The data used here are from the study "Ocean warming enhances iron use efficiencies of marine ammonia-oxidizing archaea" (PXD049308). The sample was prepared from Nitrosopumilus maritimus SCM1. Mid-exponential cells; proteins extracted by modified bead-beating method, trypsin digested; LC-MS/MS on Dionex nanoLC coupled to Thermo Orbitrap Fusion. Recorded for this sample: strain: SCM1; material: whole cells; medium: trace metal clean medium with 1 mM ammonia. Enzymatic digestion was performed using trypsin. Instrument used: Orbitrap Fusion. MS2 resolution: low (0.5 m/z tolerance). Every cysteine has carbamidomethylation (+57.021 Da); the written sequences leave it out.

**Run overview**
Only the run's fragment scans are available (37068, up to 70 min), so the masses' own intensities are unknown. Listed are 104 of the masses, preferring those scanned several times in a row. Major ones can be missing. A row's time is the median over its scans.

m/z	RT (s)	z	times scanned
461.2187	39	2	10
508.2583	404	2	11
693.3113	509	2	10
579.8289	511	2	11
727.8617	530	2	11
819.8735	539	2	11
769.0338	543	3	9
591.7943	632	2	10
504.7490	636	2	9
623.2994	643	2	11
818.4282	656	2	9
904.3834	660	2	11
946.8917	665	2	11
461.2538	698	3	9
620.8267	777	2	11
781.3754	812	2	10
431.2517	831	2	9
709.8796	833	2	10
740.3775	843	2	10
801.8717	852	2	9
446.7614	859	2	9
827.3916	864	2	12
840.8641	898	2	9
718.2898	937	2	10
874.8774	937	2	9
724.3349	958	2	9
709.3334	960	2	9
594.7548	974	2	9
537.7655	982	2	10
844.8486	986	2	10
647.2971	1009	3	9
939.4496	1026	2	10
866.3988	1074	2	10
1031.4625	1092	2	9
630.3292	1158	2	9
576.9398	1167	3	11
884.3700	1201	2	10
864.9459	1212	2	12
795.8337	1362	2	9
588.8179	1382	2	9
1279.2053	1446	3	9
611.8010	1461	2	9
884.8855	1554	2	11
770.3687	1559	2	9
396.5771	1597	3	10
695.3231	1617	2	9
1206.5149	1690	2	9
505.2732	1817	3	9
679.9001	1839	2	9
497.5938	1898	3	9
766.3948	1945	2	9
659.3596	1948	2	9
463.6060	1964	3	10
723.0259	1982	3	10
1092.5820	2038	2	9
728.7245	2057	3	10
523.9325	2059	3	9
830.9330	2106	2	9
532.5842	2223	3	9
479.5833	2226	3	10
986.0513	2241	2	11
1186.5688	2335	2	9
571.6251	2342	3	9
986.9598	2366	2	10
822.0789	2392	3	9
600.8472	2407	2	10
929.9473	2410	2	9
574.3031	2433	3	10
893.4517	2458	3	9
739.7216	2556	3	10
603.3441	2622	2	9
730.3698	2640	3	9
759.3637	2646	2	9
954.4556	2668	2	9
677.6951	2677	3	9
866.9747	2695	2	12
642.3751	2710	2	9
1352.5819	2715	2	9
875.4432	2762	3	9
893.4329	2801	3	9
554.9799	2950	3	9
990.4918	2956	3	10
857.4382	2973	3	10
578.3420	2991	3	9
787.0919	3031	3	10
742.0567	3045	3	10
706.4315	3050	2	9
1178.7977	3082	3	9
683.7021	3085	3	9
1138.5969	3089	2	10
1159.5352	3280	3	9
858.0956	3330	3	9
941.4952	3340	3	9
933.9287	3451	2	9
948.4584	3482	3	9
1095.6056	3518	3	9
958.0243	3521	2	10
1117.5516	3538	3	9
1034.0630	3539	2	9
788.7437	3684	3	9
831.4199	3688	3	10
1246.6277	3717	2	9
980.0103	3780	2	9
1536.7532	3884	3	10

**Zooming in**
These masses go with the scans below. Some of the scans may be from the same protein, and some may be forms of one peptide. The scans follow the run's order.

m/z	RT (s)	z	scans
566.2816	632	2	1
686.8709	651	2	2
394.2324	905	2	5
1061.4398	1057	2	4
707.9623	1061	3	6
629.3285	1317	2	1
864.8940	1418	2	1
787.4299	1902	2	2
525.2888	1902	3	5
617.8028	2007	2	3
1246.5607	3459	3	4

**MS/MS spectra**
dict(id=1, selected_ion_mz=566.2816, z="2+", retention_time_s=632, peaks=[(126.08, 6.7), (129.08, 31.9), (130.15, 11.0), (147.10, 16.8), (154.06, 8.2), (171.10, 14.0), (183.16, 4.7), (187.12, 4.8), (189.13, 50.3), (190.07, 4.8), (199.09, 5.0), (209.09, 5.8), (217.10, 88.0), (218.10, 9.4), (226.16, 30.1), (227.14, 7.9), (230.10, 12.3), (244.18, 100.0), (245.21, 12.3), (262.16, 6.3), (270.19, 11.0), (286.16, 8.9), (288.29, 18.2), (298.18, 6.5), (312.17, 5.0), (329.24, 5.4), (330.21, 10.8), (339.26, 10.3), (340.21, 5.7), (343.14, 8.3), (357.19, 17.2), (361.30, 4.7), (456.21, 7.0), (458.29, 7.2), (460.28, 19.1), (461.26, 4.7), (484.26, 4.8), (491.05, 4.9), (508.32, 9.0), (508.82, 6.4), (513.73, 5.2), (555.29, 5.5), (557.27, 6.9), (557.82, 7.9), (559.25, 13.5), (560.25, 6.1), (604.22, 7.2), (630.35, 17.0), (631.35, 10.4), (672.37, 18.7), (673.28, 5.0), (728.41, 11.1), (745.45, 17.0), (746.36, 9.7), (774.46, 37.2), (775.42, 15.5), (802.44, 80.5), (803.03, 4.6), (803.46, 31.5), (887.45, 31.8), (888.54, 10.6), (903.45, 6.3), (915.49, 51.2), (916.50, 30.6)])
Assignment: SELGDAVTDPK
ID confidence: high
Alternatives: n/a
Interpreted peaks:
| m/z | ion |
|---|---|
| 244.18 | y2+ |
| 217.10 | b2+ |
| 802.44 | y8+ |
| 915.49 | y9+ |
| 189.13 | a2+ |
| 129.08 | y1-H2O+ |
| 916.50 | y9+ 13C |
| 226.16 | y2-H2O+ |
| 460.28 | y4+ |
| 672.37 | b7+ |
| 630.35 | y6+ |
| 745.45 | y7+ |
| 147.10 | y1+ |
| 559.25 | y5+ |
| 728.41 | y7-NH3+ |
| 330.21 | b3+ |
| 746.36 | y7+ 13C |
| 458.29 | y9++ |
| 557.27 | p-H2O++ |
| 560.25 | y5+ 13C |
| 555.29 | b6-H2O+ |
| 312.17 | b3-H2O+ |
| 199.09 | b2-H2O+ |
| 673.28 | b7+ 13C |
| 484.26 | b5-H2O+ |
| 461.26 | y4+ 13C |

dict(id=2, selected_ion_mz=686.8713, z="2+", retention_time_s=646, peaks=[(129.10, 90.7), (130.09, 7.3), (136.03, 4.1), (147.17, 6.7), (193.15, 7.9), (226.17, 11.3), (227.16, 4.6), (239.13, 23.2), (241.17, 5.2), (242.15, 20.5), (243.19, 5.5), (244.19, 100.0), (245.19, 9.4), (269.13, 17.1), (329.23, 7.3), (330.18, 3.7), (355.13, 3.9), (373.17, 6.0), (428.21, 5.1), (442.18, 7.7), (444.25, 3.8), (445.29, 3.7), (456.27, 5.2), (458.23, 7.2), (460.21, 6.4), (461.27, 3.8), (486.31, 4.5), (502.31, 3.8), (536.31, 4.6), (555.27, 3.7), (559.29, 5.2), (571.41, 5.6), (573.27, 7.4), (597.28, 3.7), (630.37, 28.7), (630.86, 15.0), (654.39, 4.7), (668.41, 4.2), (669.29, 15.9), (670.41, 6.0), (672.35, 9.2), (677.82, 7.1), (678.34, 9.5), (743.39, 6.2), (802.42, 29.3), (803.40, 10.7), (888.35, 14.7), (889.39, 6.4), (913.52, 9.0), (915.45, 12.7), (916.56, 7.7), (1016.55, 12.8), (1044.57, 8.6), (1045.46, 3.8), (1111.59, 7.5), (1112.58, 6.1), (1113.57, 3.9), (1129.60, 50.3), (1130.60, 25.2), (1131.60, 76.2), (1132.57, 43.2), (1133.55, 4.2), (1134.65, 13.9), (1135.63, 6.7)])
Compared with scan 1, this peptide measures about 241.18 Da heavier. The peaks in common include scan 1's y1+, y2+, y4+, y5+, y6+, y8+ and y9+. Shifted by that mass: that scan's b3+ to 571.41 (b5+ here), b7+ to 913.52 (b9+ here).
Assignment: IKSELGDAVTDPK
ID confidence: high
Alternatives: n/a
Interpreted peaks:
| m/z | ion |
|---|---|
| 244.19 | y2+ |
| 129.10 | y1-H2O+ |
| 1131.60 | y11+ |
| 1129.60 | b11+ |
| 1132.57 | y11+ 13C |
| 802.42 | y8+ |
| 630.37 | y6+ |
| 1130.60 | b11+ 13C |
| 242.15 | b2+ |
| 915.45 | y9+ |
| 226.17 | y2-H2O+ |
| 803.40 | y8+ 13C |
| 913.52 | b9+ |
| 1044.57 | y10+ |
| 442.18 | y4-H2O+ |
| 916.56 | y9+ 13C |
| 1111.59 | b11-H2O+ |
| 329.23 | b3+ |
| 147.17 | y1+ |
| 460.21 | y4+ |
| 743.39 | b7+ |
| 373.17 | y7++ |
| 571.41 | b5+ |
| 559.29 | y5+ |
| 1045.46 | y10+ 13C |

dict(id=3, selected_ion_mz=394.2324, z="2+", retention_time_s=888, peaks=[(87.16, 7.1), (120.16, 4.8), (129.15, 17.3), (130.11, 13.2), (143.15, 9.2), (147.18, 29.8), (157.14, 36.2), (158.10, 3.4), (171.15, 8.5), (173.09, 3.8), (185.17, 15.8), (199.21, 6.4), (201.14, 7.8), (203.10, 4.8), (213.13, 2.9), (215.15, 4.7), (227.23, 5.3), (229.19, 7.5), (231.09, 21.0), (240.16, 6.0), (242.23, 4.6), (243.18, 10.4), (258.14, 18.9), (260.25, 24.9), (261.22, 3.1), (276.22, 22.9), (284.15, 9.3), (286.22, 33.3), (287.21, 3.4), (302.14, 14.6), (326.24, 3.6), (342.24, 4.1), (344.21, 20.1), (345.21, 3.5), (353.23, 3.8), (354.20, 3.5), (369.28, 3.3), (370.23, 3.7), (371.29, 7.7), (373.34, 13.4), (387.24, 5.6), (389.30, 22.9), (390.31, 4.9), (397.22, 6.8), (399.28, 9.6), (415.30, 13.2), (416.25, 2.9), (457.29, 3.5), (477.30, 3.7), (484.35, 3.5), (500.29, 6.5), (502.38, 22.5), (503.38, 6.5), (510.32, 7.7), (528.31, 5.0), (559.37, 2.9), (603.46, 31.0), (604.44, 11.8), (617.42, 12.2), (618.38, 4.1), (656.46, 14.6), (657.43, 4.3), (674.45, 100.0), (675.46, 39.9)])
Assignment: LGDILEK
ID confidence: high
Alternatives: n/a
Interpreted peaks:
| m/z | ion |
|---|---|
| 674.45 | y6+ |
| 675.46 | y6+ 13C |
| 286.22 | b3+ |
| 147.18 | y1+ |
| 389.30 | y3+ |
| 276.22 | y2+ |
| 502.38 | y4+ |
| 258.14 | a3+ or y2-H2O+ |
| 129.15 | y1-H2O+ |
| 656.46 | y6-H2O+ |
| 617.42 | y5+ |
| 399.28 | b4+ |
| 143.15 | a2+ |
| 171.15 | b2+ |
| 503.38 | y4+ 13C |
| 390.31 | y3+ 13C |
| 618.38 | y5+ 13C |

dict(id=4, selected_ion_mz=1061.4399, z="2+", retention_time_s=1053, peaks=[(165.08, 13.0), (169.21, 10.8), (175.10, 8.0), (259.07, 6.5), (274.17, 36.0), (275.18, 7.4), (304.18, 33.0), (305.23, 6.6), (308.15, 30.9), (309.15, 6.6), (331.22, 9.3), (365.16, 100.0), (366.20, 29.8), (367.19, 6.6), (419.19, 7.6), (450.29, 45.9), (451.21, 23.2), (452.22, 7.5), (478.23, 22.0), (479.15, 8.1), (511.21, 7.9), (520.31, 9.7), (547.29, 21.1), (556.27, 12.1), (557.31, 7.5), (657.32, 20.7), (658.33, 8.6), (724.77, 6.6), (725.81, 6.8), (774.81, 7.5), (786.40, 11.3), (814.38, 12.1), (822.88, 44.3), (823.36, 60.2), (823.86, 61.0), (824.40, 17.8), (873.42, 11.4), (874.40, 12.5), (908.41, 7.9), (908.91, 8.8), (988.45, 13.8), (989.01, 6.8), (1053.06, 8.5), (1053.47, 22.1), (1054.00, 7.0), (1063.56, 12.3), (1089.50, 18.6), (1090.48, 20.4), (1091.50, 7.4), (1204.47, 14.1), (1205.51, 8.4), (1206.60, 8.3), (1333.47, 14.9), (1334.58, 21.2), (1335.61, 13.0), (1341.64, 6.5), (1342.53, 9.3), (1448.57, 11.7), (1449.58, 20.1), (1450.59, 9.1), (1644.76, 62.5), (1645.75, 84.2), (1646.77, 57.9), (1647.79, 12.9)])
Assignment: FCGLPVDEDSESEHTDER
ID confidence: high
Alternatives: n/a
Interpreted peaks:
| m/z | ion |
|---|---|
| 365.16 | b3+ |
| 1644.76 | y14+ |
| 450.29 | a4+ |
| 822.88 | y14++ |
| 304.18 | y2+ |
| 308.15 | b2+ |
| 366.20 | b3+ 13C |
| 478.23 | b4+ |
| 547.29 | a5+ |
| 657.32 | y5+ |
| 1089.50 | y9+ |
| 1333.47 | y11+ |
| 1204.47 | y10+ |
| 1448.57 | y12+ |
| 873.42 | y7+ |
| 786.40 | y6+ |
| 520.31 | y4+ |
| 658.33 | y5+ 13C |
| 1205.51 | y10+ 13C |
| 479.15 | b4+ 13C |
| 175.10 | y1+ |
| 419.19 | y3+ |
| 724.77 | y12++ |

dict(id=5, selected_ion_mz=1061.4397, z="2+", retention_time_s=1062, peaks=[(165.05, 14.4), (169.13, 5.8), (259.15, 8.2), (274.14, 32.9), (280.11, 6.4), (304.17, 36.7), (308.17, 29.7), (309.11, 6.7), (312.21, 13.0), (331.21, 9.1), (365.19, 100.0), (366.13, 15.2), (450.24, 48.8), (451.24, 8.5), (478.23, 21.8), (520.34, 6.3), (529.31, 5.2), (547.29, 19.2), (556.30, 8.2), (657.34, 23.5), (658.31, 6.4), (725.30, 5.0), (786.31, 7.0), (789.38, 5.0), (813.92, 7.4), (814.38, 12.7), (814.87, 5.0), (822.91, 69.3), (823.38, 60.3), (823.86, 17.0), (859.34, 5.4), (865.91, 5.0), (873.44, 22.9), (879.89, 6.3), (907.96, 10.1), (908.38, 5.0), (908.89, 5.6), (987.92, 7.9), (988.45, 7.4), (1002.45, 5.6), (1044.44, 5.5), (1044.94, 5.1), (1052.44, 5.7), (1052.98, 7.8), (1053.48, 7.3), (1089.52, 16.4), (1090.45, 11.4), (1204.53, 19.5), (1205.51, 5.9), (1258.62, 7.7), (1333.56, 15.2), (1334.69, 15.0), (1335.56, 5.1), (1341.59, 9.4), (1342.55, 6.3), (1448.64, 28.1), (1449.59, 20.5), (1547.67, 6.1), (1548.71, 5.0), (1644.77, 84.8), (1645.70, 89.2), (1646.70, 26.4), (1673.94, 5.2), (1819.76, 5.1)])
The same precursor as scan 4 and at about the same time. Recurring here: scan 4's y6+, y7+, y9+, y10+, y11+, y12+, y14+ and y14++.
Assignment: FCGLPVDEDSESEHTDER
ID confidence: high
Alternatives: n/a
Interpreted peaks:
| m/z | ion |
|---|---|
| 365.19 | b3+ |
| 1645.70 | y14+ 13C |
| 1644.77 | y14+ |
| 822.91 | y14++ |
| 450.24 | a4+ |
| 304.17 | y2+ |
| 308.17 | b2+ |
| 1448.64 | y12+ |
| 657.34 | y5+ |
| 873.44 | y7+ |
| 478.23 | b4+ |
| 1449.59 | y12+ 13C |
| 1204.53 | y10+ |
| 547.29 | a5+ |
| 1089.52 | y9+ |
| 366.13 | b3+ 13C |
| 1333.56 | y11+ |
| 1334.69 | y11+ 13C |
| 1090.45 | y9+ 13C |
| 907.96 | y16++ |
| 987.92 | y17++ |
| 813.92 | y14-H2O++ |
| 786.31 | y6+ |
| 658.31 | y5+ 13C |
| 280.11 | a2+ |
| 520.34 | y4+ |
| 1547.67 | y13+ |
| 1205.51 | y10+ 13C |
| 1052.44 | p-H2O++ |
| 1002.45 | y8+ |
| 1548.71 | y13+ 13C |
| 789.38 | b7+ |

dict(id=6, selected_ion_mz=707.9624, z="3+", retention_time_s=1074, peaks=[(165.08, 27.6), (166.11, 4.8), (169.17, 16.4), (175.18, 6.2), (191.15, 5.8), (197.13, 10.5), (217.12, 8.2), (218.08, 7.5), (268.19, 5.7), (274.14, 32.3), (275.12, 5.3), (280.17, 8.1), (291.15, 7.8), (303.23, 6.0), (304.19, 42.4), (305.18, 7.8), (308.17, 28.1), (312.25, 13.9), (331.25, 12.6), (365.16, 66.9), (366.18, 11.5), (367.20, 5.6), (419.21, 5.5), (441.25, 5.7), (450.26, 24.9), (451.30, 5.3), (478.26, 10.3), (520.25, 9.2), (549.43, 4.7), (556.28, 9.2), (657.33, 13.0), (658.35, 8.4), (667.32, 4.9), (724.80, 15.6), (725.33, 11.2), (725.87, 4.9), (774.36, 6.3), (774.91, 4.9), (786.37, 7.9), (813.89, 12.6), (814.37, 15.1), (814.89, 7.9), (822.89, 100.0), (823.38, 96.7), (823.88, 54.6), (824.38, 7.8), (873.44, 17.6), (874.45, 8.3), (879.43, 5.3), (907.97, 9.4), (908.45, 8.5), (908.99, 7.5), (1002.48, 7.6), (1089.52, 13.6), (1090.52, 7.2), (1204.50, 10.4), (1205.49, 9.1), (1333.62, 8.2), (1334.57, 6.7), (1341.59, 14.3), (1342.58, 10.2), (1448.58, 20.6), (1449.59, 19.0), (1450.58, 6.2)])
The same neutral mass as scan 4, in a different charge state and at about the same time. Shared peaks include that scan's y6+, y7+, y9+, y10+, y11+, y12+, y12++ and y14++.
Assignment: FCGLPVDEDSESEHTDER
ID confidence: high
Alternatives: n/a
Interpreted peaks:
| m/z | ion |
|---|---|
| 822.89 | y14++ |
| 365.16 | b3+ |
| 304.19 | y2+ |
| 308.17 | b2+ |
| 450.26 | a4+ |
| 1448.58 | y12+ |
| 1449.59 | y12+ 13C |
| 873.44 | y7+ |
| 724.80 | y12++ |
| 1089.52 | y9+ |
| 657.33 | y5+ |
| 813.89 | y14-H2O++ |
| 366.18 | b3+ 13C |
| 1204.50 | y10+ |
| 478.26 | b4+ |
| 907.97 | y16++ |
| 520.25 | y4+ |
| 1205.49 | y10+ 13C |
| 874.45 | y7+ 13C |
| 1333.62 | y11+ |
| 280.17 | a2+ |
| 786.37 | y6+ |
| 291.15 | b2-NH3+ |
| 1002.48 | y8+ |
| 1090.52 | y9+ 13C |
| 1334.57 | y11+ 13C |
| 774.36 | y13++ |
| 175.18 | y1+ |
| 419.21 | y3+ |
| 879.43 | y15++ |
| 667.32 | y11++ |

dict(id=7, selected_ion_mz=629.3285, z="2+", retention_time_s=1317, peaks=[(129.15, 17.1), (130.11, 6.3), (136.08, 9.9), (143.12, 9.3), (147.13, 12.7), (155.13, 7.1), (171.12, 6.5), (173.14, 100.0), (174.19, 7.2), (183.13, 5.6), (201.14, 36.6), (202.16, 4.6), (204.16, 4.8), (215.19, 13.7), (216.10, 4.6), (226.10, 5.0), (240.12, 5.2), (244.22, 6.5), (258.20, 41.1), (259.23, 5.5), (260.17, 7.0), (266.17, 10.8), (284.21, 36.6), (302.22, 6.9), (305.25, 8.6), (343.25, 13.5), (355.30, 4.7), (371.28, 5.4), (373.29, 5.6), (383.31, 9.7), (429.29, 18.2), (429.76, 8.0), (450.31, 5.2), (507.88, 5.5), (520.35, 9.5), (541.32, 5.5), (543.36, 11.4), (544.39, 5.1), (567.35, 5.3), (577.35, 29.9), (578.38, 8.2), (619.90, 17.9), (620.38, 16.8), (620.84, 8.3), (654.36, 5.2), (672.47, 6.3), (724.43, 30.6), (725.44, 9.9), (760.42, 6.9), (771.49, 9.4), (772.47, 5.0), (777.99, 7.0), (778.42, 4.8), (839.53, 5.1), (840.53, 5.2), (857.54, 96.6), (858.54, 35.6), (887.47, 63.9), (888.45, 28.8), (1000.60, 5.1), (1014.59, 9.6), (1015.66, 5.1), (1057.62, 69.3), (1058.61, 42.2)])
Assignment: TVGIYFGSQTGK
ID confidence: high
Alternatives: n/a
Interpreted peaks:
| m/z | ion |
|---|---|
| 173.14 | a2+ |
| 1057.62 | y10+ |
| 887.47 | y8+ |
| 1058.61 | y10+ 13C |
| 258.20 | b3+ |
| 201.14 | b2+ |
| 724.43 | y7+ |
| 577.35 | y6+ |
| 888.45 | y8+ 13C |
| 129.15 | y1-H2O+ |
| 620.38 | p-H2O++ |
| 343.25 | a4+ |
| 147.13 | y1+ |
| 136.08 | immonium Y |
| 725.44 | y7+ 13C |
| 520.35 | y5+ |
| 305.25 | y3+ |
| 578.38 | y6+ 13C |
| 183.13 | b2-H2O+ |
| 371.28 | b4+ |
| 240.12 | b3-H2O+ |
| 1000.60 | y9+ |
| 204.16 | y2+ |

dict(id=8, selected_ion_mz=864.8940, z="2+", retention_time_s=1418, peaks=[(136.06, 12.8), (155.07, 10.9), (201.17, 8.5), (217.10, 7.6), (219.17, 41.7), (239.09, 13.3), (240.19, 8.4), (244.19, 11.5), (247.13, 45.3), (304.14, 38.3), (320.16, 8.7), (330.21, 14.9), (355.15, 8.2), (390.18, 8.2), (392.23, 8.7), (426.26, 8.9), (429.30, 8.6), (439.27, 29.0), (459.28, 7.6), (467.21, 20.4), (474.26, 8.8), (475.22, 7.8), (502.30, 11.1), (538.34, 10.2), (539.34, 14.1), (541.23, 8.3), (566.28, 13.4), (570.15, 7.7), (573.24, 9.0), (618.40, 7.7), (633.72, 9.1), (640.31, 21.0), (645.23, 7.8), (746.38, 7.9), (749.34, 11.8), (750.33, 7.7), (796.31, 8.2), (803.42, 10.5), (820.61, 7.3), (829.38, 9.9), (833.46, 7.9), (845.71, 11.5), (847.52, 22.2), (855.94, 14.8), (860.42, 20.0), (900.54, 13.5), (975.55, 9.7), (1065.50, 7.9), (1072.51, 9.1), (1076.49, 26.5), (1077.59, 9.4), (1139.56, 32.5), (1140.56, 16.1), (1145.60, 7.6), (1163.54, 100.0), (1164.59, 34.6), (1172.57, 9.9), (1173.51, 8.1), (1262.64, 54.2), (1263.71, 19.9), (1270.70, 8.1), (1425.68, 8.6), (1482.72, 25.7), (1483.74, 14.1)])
Assignment: M[Oxidation]VGYVSTDGYTFTGSK
ID confidence: high
Alternatives: n/a
Interpreted peaks:
| m/z | ion |
|---|---|
| 1163.54 | y11+ |
| 1262.64 | y12+ |
| 247.13 | b2+ |
| 219.17 | a2+ |
| 304.14 | b3+ |
| 1164.59 | y11+ 13C |
| 439.27 | a4+ |
| 1076.49 | y10+ |
| 1482.72 | y14+ |
| 640.31 | y6+ |
| 467.21 | b4+ |
| 860.42 | y8+ |
| 1263.71 | y12+ 13C |
| 855.94 | p-H2O++ |
| 539.34 | y5+ |
| 1483.74 | y14+ 13C |
| 566.28 | b5+ |
| 136.06 | immonium Y |
| 803.42 | y7+ |
| 538.34 | a5+ |
| 1172.57 | b11-H2O+ |
| 975.55 | y9+ |
| 1077.59 | y10+ 13C |
| 392.23 | y4+ |
| 1425.68 | y13+ |
| 1173.51 | b11-H2O+ 13C |
| 1145.60 | y11-H2O+ |
| 217.10 | y2-NH3+ |

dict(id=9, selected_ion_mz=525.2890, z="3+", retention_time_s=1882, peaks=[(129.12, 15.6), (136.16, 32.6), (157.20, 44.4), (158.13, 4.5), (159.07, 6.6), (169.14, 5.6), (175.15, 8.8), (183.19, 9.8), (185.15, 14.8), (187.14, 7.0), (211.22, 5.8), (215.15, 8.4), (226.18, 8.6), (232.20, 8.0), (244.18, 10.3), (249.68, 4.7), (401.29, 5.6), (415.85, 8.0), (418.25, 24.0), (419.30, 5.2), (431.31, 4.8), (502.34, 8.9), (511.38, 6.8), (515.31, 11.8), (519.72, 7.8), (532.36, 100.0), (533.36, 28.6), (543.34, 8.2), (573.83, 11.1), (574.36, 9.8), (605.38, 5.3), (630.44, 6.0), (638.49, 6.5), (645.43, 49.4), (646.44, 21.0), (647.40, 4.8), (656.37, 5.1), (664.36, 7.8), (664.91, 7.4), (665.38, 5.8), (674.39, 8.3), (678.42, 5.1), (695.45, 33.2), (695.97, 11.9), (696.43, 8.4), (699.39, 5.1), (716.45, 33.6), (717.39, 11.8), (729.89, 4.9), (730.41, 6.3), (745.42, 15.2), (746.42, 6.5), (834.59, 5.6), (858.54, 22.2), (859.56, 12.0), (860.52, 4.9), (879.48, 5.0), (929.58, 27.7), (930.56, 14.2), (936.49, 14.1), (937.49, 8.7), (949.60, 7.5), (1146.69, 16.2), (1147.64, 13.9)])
Assignment: AIDKPLGYAINWGR
ID confidence: high
Alternatives: n/a
Interpreted peaks:
| m/z | ion |
|---|---|
| 532.36 | y4+ |
| 645.43 | y5+ |
| 157.20 | a2+ or y1-H2O+ |
| 716.45 | y6+ |
| 695.45 | b7+ or y12++ |
| 136.16 | immonium Y |
| 533.36 | y4+ 13C |
| 929.58 | b9+ |
| 418.25 | y3+ |
| 858.54 | b8+ |
| 646.44 | y5+ 13C |
| 1146.69 | y10+ |
| 185.15 | b2+ |
| 930.56 | b9+ 13C |
| 936.49 | y8+ |
| 1147.64 | y10+ 13C |
| 859.56 | b8+ 13C |
| 515.31 | y4-NH3+ |
| 717.39 | y6+ 13C |
| 573.83 | y10++ |
| 175.15 | y1+ |
| 937.49 | y8+ 13C |
| 232.20 | y2+ |
| 159.07 | immonium W |
| 638.49 | b6+ |
| 401.29 | y3-NH3+ |
| 419.30 | y3+ 13C |
| 699.39 | y6-NH3+ |
| 678.42 | b7-NH3+ |
| 879.48 | y7+ |

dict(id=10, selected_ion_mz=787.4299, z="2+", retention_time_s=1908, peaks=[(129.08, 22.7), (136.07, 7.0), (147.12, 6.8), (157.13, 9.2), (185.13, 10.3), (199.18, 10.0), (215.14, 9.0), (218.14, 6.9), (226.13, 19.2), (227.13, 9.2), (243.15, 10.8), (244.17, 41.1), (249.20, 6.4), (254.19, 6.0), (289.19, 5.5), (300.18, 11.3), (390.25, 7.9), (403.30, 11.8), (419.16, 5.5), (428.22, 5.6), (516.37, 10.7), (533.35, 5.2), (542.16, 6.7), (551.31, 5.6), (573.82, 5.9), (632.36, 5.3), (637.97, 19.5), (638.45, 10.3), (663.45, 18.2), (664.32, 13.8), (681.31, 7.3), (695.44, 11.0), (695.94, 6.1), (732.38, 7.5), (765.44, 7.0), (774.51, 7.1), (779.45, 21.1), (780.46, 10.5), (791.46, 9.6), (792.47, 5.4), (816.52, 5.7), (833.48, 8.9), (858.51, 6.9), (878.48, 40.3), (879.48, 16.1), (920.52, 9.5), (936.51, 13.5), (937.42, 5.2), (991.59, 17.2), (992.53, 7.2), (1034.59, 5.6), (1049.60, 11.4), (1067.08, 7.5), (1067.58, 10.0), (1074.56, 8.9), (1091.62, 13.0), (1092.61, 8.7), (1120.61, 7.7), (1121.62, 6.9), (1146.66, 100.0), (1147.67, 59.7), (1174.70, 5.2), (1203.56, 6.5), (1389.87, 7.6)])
The same neutral mass as scan 9, in a different charge state and at about the same time. Shared peaks include scan 9's b2+, b6+, b8+, y7+, y8+, y10+ and y10++.
Assignment: AIDKPLGYAINWGR
ID confidence: high
Alternatives: n/a
Interpreted peaks:
| m/z | ion |
|---|---|
| 1146.66 | y10+ |
| 1147.67 | y10+ 13C |
| 637.97 | y11++ |
| 879.48 | y7+ |
| 936.51 | y8+ |
| 1049.60 | y9+ |
| 300.18 | b3+ |
| 695.44 | b7+ |
| 638.45 | b6+ |
| 185.13 | b2+ |
| 157.13 | a2+ or y1-H2O+ |
| 215.14 | y2-NH3+ |
| 1389.87 | y12+ |
| 136.07 | immonium Y |
| 858.51 | b8+ |
| 573.82 | y10++ |
| 428.22 | b4+ |
| 937.42 | y8+ 13C |

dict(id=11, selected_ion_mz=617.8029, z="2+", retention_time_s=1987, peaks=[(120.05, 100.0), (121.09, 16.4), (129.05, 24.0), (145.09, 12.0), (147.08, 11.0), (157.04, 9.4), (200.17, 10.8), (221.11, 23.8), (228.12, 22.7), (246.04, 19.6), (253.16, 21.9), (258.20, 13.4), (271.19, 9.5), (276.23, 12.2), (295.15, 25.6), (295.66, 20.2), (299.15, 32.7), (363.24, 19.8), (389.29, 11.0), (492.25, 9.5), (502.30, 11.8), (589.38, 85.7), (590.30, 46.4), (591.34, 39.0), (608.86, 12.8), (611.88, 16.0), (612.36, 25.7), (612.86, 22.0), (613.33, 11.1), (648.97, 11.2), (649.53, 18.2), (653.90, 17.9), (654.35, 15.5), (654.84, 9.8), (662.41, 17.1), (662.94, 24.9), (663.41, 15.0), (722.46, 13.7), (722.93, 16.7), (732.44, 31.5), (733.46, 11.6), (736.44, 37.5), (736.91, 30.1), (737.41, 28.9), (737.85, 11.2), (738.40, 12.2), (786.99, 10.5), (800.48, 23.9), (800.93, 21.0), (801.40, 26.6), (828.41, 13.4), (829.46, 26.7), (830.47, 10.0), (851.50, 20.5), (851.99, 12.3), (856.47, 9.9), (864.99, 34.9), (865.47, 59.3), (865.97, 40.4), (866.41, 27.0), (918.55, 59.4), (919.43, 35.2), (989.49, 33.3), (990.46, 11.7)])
Assignment: SGTAWDDLLEK
ID confidence: high
Alternatives: n/a
Interpreted peaks:
| m/z | ion |
|---|---|
| 918.55 | y7+ |
| 919.43 | y7+ 13C |
| 989.49 | y8+ |
| 299.15 | b4-H2O+ |
| 732.44 | y6+ |
| 129.05 | y1-H2O+ |
| 228.12 | b3-H2O+ |
| 246.04 | b3+ |
| 828.41 | b8-H2O+ |
| 258.20 | y2-H2O+ |
| 608.86 | p-H2O++ |
| 276.23 | y2+ |
| 145.09 | b2+ |
| 502.30 | y4+ |
| 990.46 | y8+ 13C |
| 147.08 | y1+ |
| 389.29 | y3+ |

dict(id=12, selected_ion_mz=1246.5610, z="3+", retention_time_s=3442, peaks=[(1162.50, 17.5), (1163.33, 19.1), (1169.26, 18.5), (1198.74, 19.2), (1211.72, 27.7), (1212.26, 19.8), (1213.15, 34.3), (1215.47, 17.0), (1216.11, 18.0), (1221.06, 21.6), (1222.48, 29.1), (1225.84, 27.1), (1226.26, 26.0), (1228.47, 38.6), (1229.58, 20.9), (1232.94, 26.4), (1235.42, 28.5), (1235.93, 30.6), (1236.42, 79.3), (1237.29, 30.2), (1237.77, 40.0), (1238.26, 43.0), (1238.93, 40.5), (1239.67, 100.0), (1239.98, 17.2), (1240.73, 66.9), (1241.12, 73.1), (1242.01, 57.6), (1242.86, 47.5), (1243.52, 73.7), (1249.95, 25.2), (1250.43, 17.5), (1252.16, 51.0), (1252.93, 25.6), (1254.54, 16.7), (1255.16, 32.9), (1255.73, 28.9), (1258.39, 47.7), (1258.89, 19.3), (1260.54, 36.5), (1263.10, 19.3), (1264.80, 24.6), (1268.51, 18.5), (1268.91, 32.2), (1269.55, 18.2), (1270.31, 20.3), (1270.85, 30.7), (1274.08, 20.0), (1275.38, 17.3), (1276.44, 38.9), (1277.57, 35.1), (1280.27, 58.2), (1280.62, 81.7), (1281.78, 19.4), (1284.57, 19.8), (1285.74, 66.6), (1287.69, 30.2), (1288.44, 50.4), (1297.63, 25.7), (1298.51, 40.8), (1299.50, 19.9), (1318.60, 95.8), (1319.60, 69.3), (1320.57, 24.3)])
Assignment: DVSELGEDPSQFLEMDGLICAIPTWNTGEDENR
ID confidence: low
Alternatives: n/a
Interpreted peaks:
| m/z | ion |
|---|---|
| 1318.60 | y11+ |
| 1319.60 | y11+ 13C |

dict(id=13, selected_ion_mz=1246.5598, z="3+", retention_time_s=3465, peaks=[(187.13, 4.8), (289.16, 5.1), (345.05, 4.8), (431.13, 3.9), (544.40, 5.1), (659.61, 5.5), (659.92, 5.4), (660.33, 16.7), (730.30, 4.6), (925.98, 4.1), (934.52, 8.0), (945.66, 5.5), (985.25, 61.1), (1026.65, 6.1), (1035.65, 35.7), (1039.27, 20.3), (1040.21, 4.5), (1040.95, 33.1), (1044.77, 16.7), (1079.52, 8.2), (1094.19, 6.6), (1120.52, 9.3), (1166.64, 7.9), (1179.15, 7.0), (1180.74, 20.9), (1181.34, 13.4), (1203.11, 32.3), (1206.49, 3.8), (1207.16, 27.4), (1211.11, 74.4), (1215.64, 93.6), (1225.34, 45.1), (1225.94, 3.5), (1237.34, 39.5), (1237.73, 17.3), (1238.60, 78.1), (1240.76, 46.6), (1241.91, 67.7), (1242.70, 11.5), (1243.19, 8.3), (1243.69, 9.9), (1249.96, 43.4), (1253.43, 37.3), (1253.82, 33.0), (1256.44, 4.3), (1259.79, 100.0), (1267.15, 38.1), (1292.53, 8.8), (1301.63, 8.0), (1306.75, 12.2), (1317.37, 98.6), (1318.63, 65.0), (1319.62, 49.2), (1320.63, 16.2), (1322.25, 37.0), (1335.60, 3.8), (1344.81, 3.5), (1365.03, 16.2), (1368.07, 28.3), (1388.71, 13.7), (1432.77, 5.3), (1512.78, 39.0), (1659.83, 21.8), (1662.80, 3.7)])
Assignment: DVSELGEDPSQFLEMDGLICAIPTWNTGEDENR
ID confidence: fairly high
Alternatives: n/a
Interpreted peaks:
| m/z | ion |
|---|---|
| 1318.63 | y11+ |
| 1319.62 | y11+ 13C |
| 1240.76 | p-H2O+++ |
| 1659.83 | b15-H2O+ |
| 1120.52 | y9+ |
| 934.52 | y8+ |
| 1301.63 | y11-NH3+ |
| 659.92 | y11++ |
| 289.16 | y2+ |
| 544.40 | b5+ |
| 187.13 | a2+ |
| 730.30 | b7+ |
| 431.13 | b4+ |
| 1662.80 | y14+ |

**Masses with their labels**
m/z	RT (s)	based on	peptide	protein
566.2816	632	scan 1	SELGDAVTDPK	Flavodoxin (A9A2L3)
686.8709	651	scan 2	IKSELGDAVTDPK	Flavodoxin (A9A2L3)
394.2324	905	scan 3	LGDILEK	NADH-quinone oxidoreductase, B subunit (A9A345)
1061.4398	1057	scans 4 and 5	FCGLPVDEDSESEHTDER	Flavodoxin (A9A2L3)
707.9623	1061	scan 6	FCGLPVDEDSESEHTDER	Flavodoxin (A9A2L3)
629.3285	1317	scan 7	TVGIYFGSQTGK	Flavodoxin (A9A2L3)
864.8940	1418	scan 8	M[Oxidation]VGYVSTDGYTFTGSK	Flavodoxin (A9A2L3)
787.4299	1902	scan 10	AIDKPLGYAINWGR	NADH-quinone oxidoreductase, B subunit (A9A345)
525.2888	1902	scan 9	AIDKPLGYAINWGR	NADH-quinone oxidoreductase, B subunit (A9A345)
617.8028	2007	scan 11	SGTAWDDLLEK	Flavodoxin (A9A2L3)
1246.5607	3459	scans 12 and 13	DVSELGEDPSQFLEMDGLICAIPTWNTGEDENR	Flavodoxin (A9A2L3)

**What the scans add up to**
- Scans 1, 2, 4, 5, 6, 7, 8, 11 and 13: 7 peptides of Flavodoxin (Nmar_1356, A9A2L3). These scans cover residues 2-13, 21-77, 121-136 and 143-160 of its 174 residues. Scan 12 may belong here too.
- Scans 3, 9 and 10: 2 peptides of NADH-quinone oxidoreductase, B subunit (Nmar_0277, A9A345). These scans cover residues 18-38 of its 174 residues.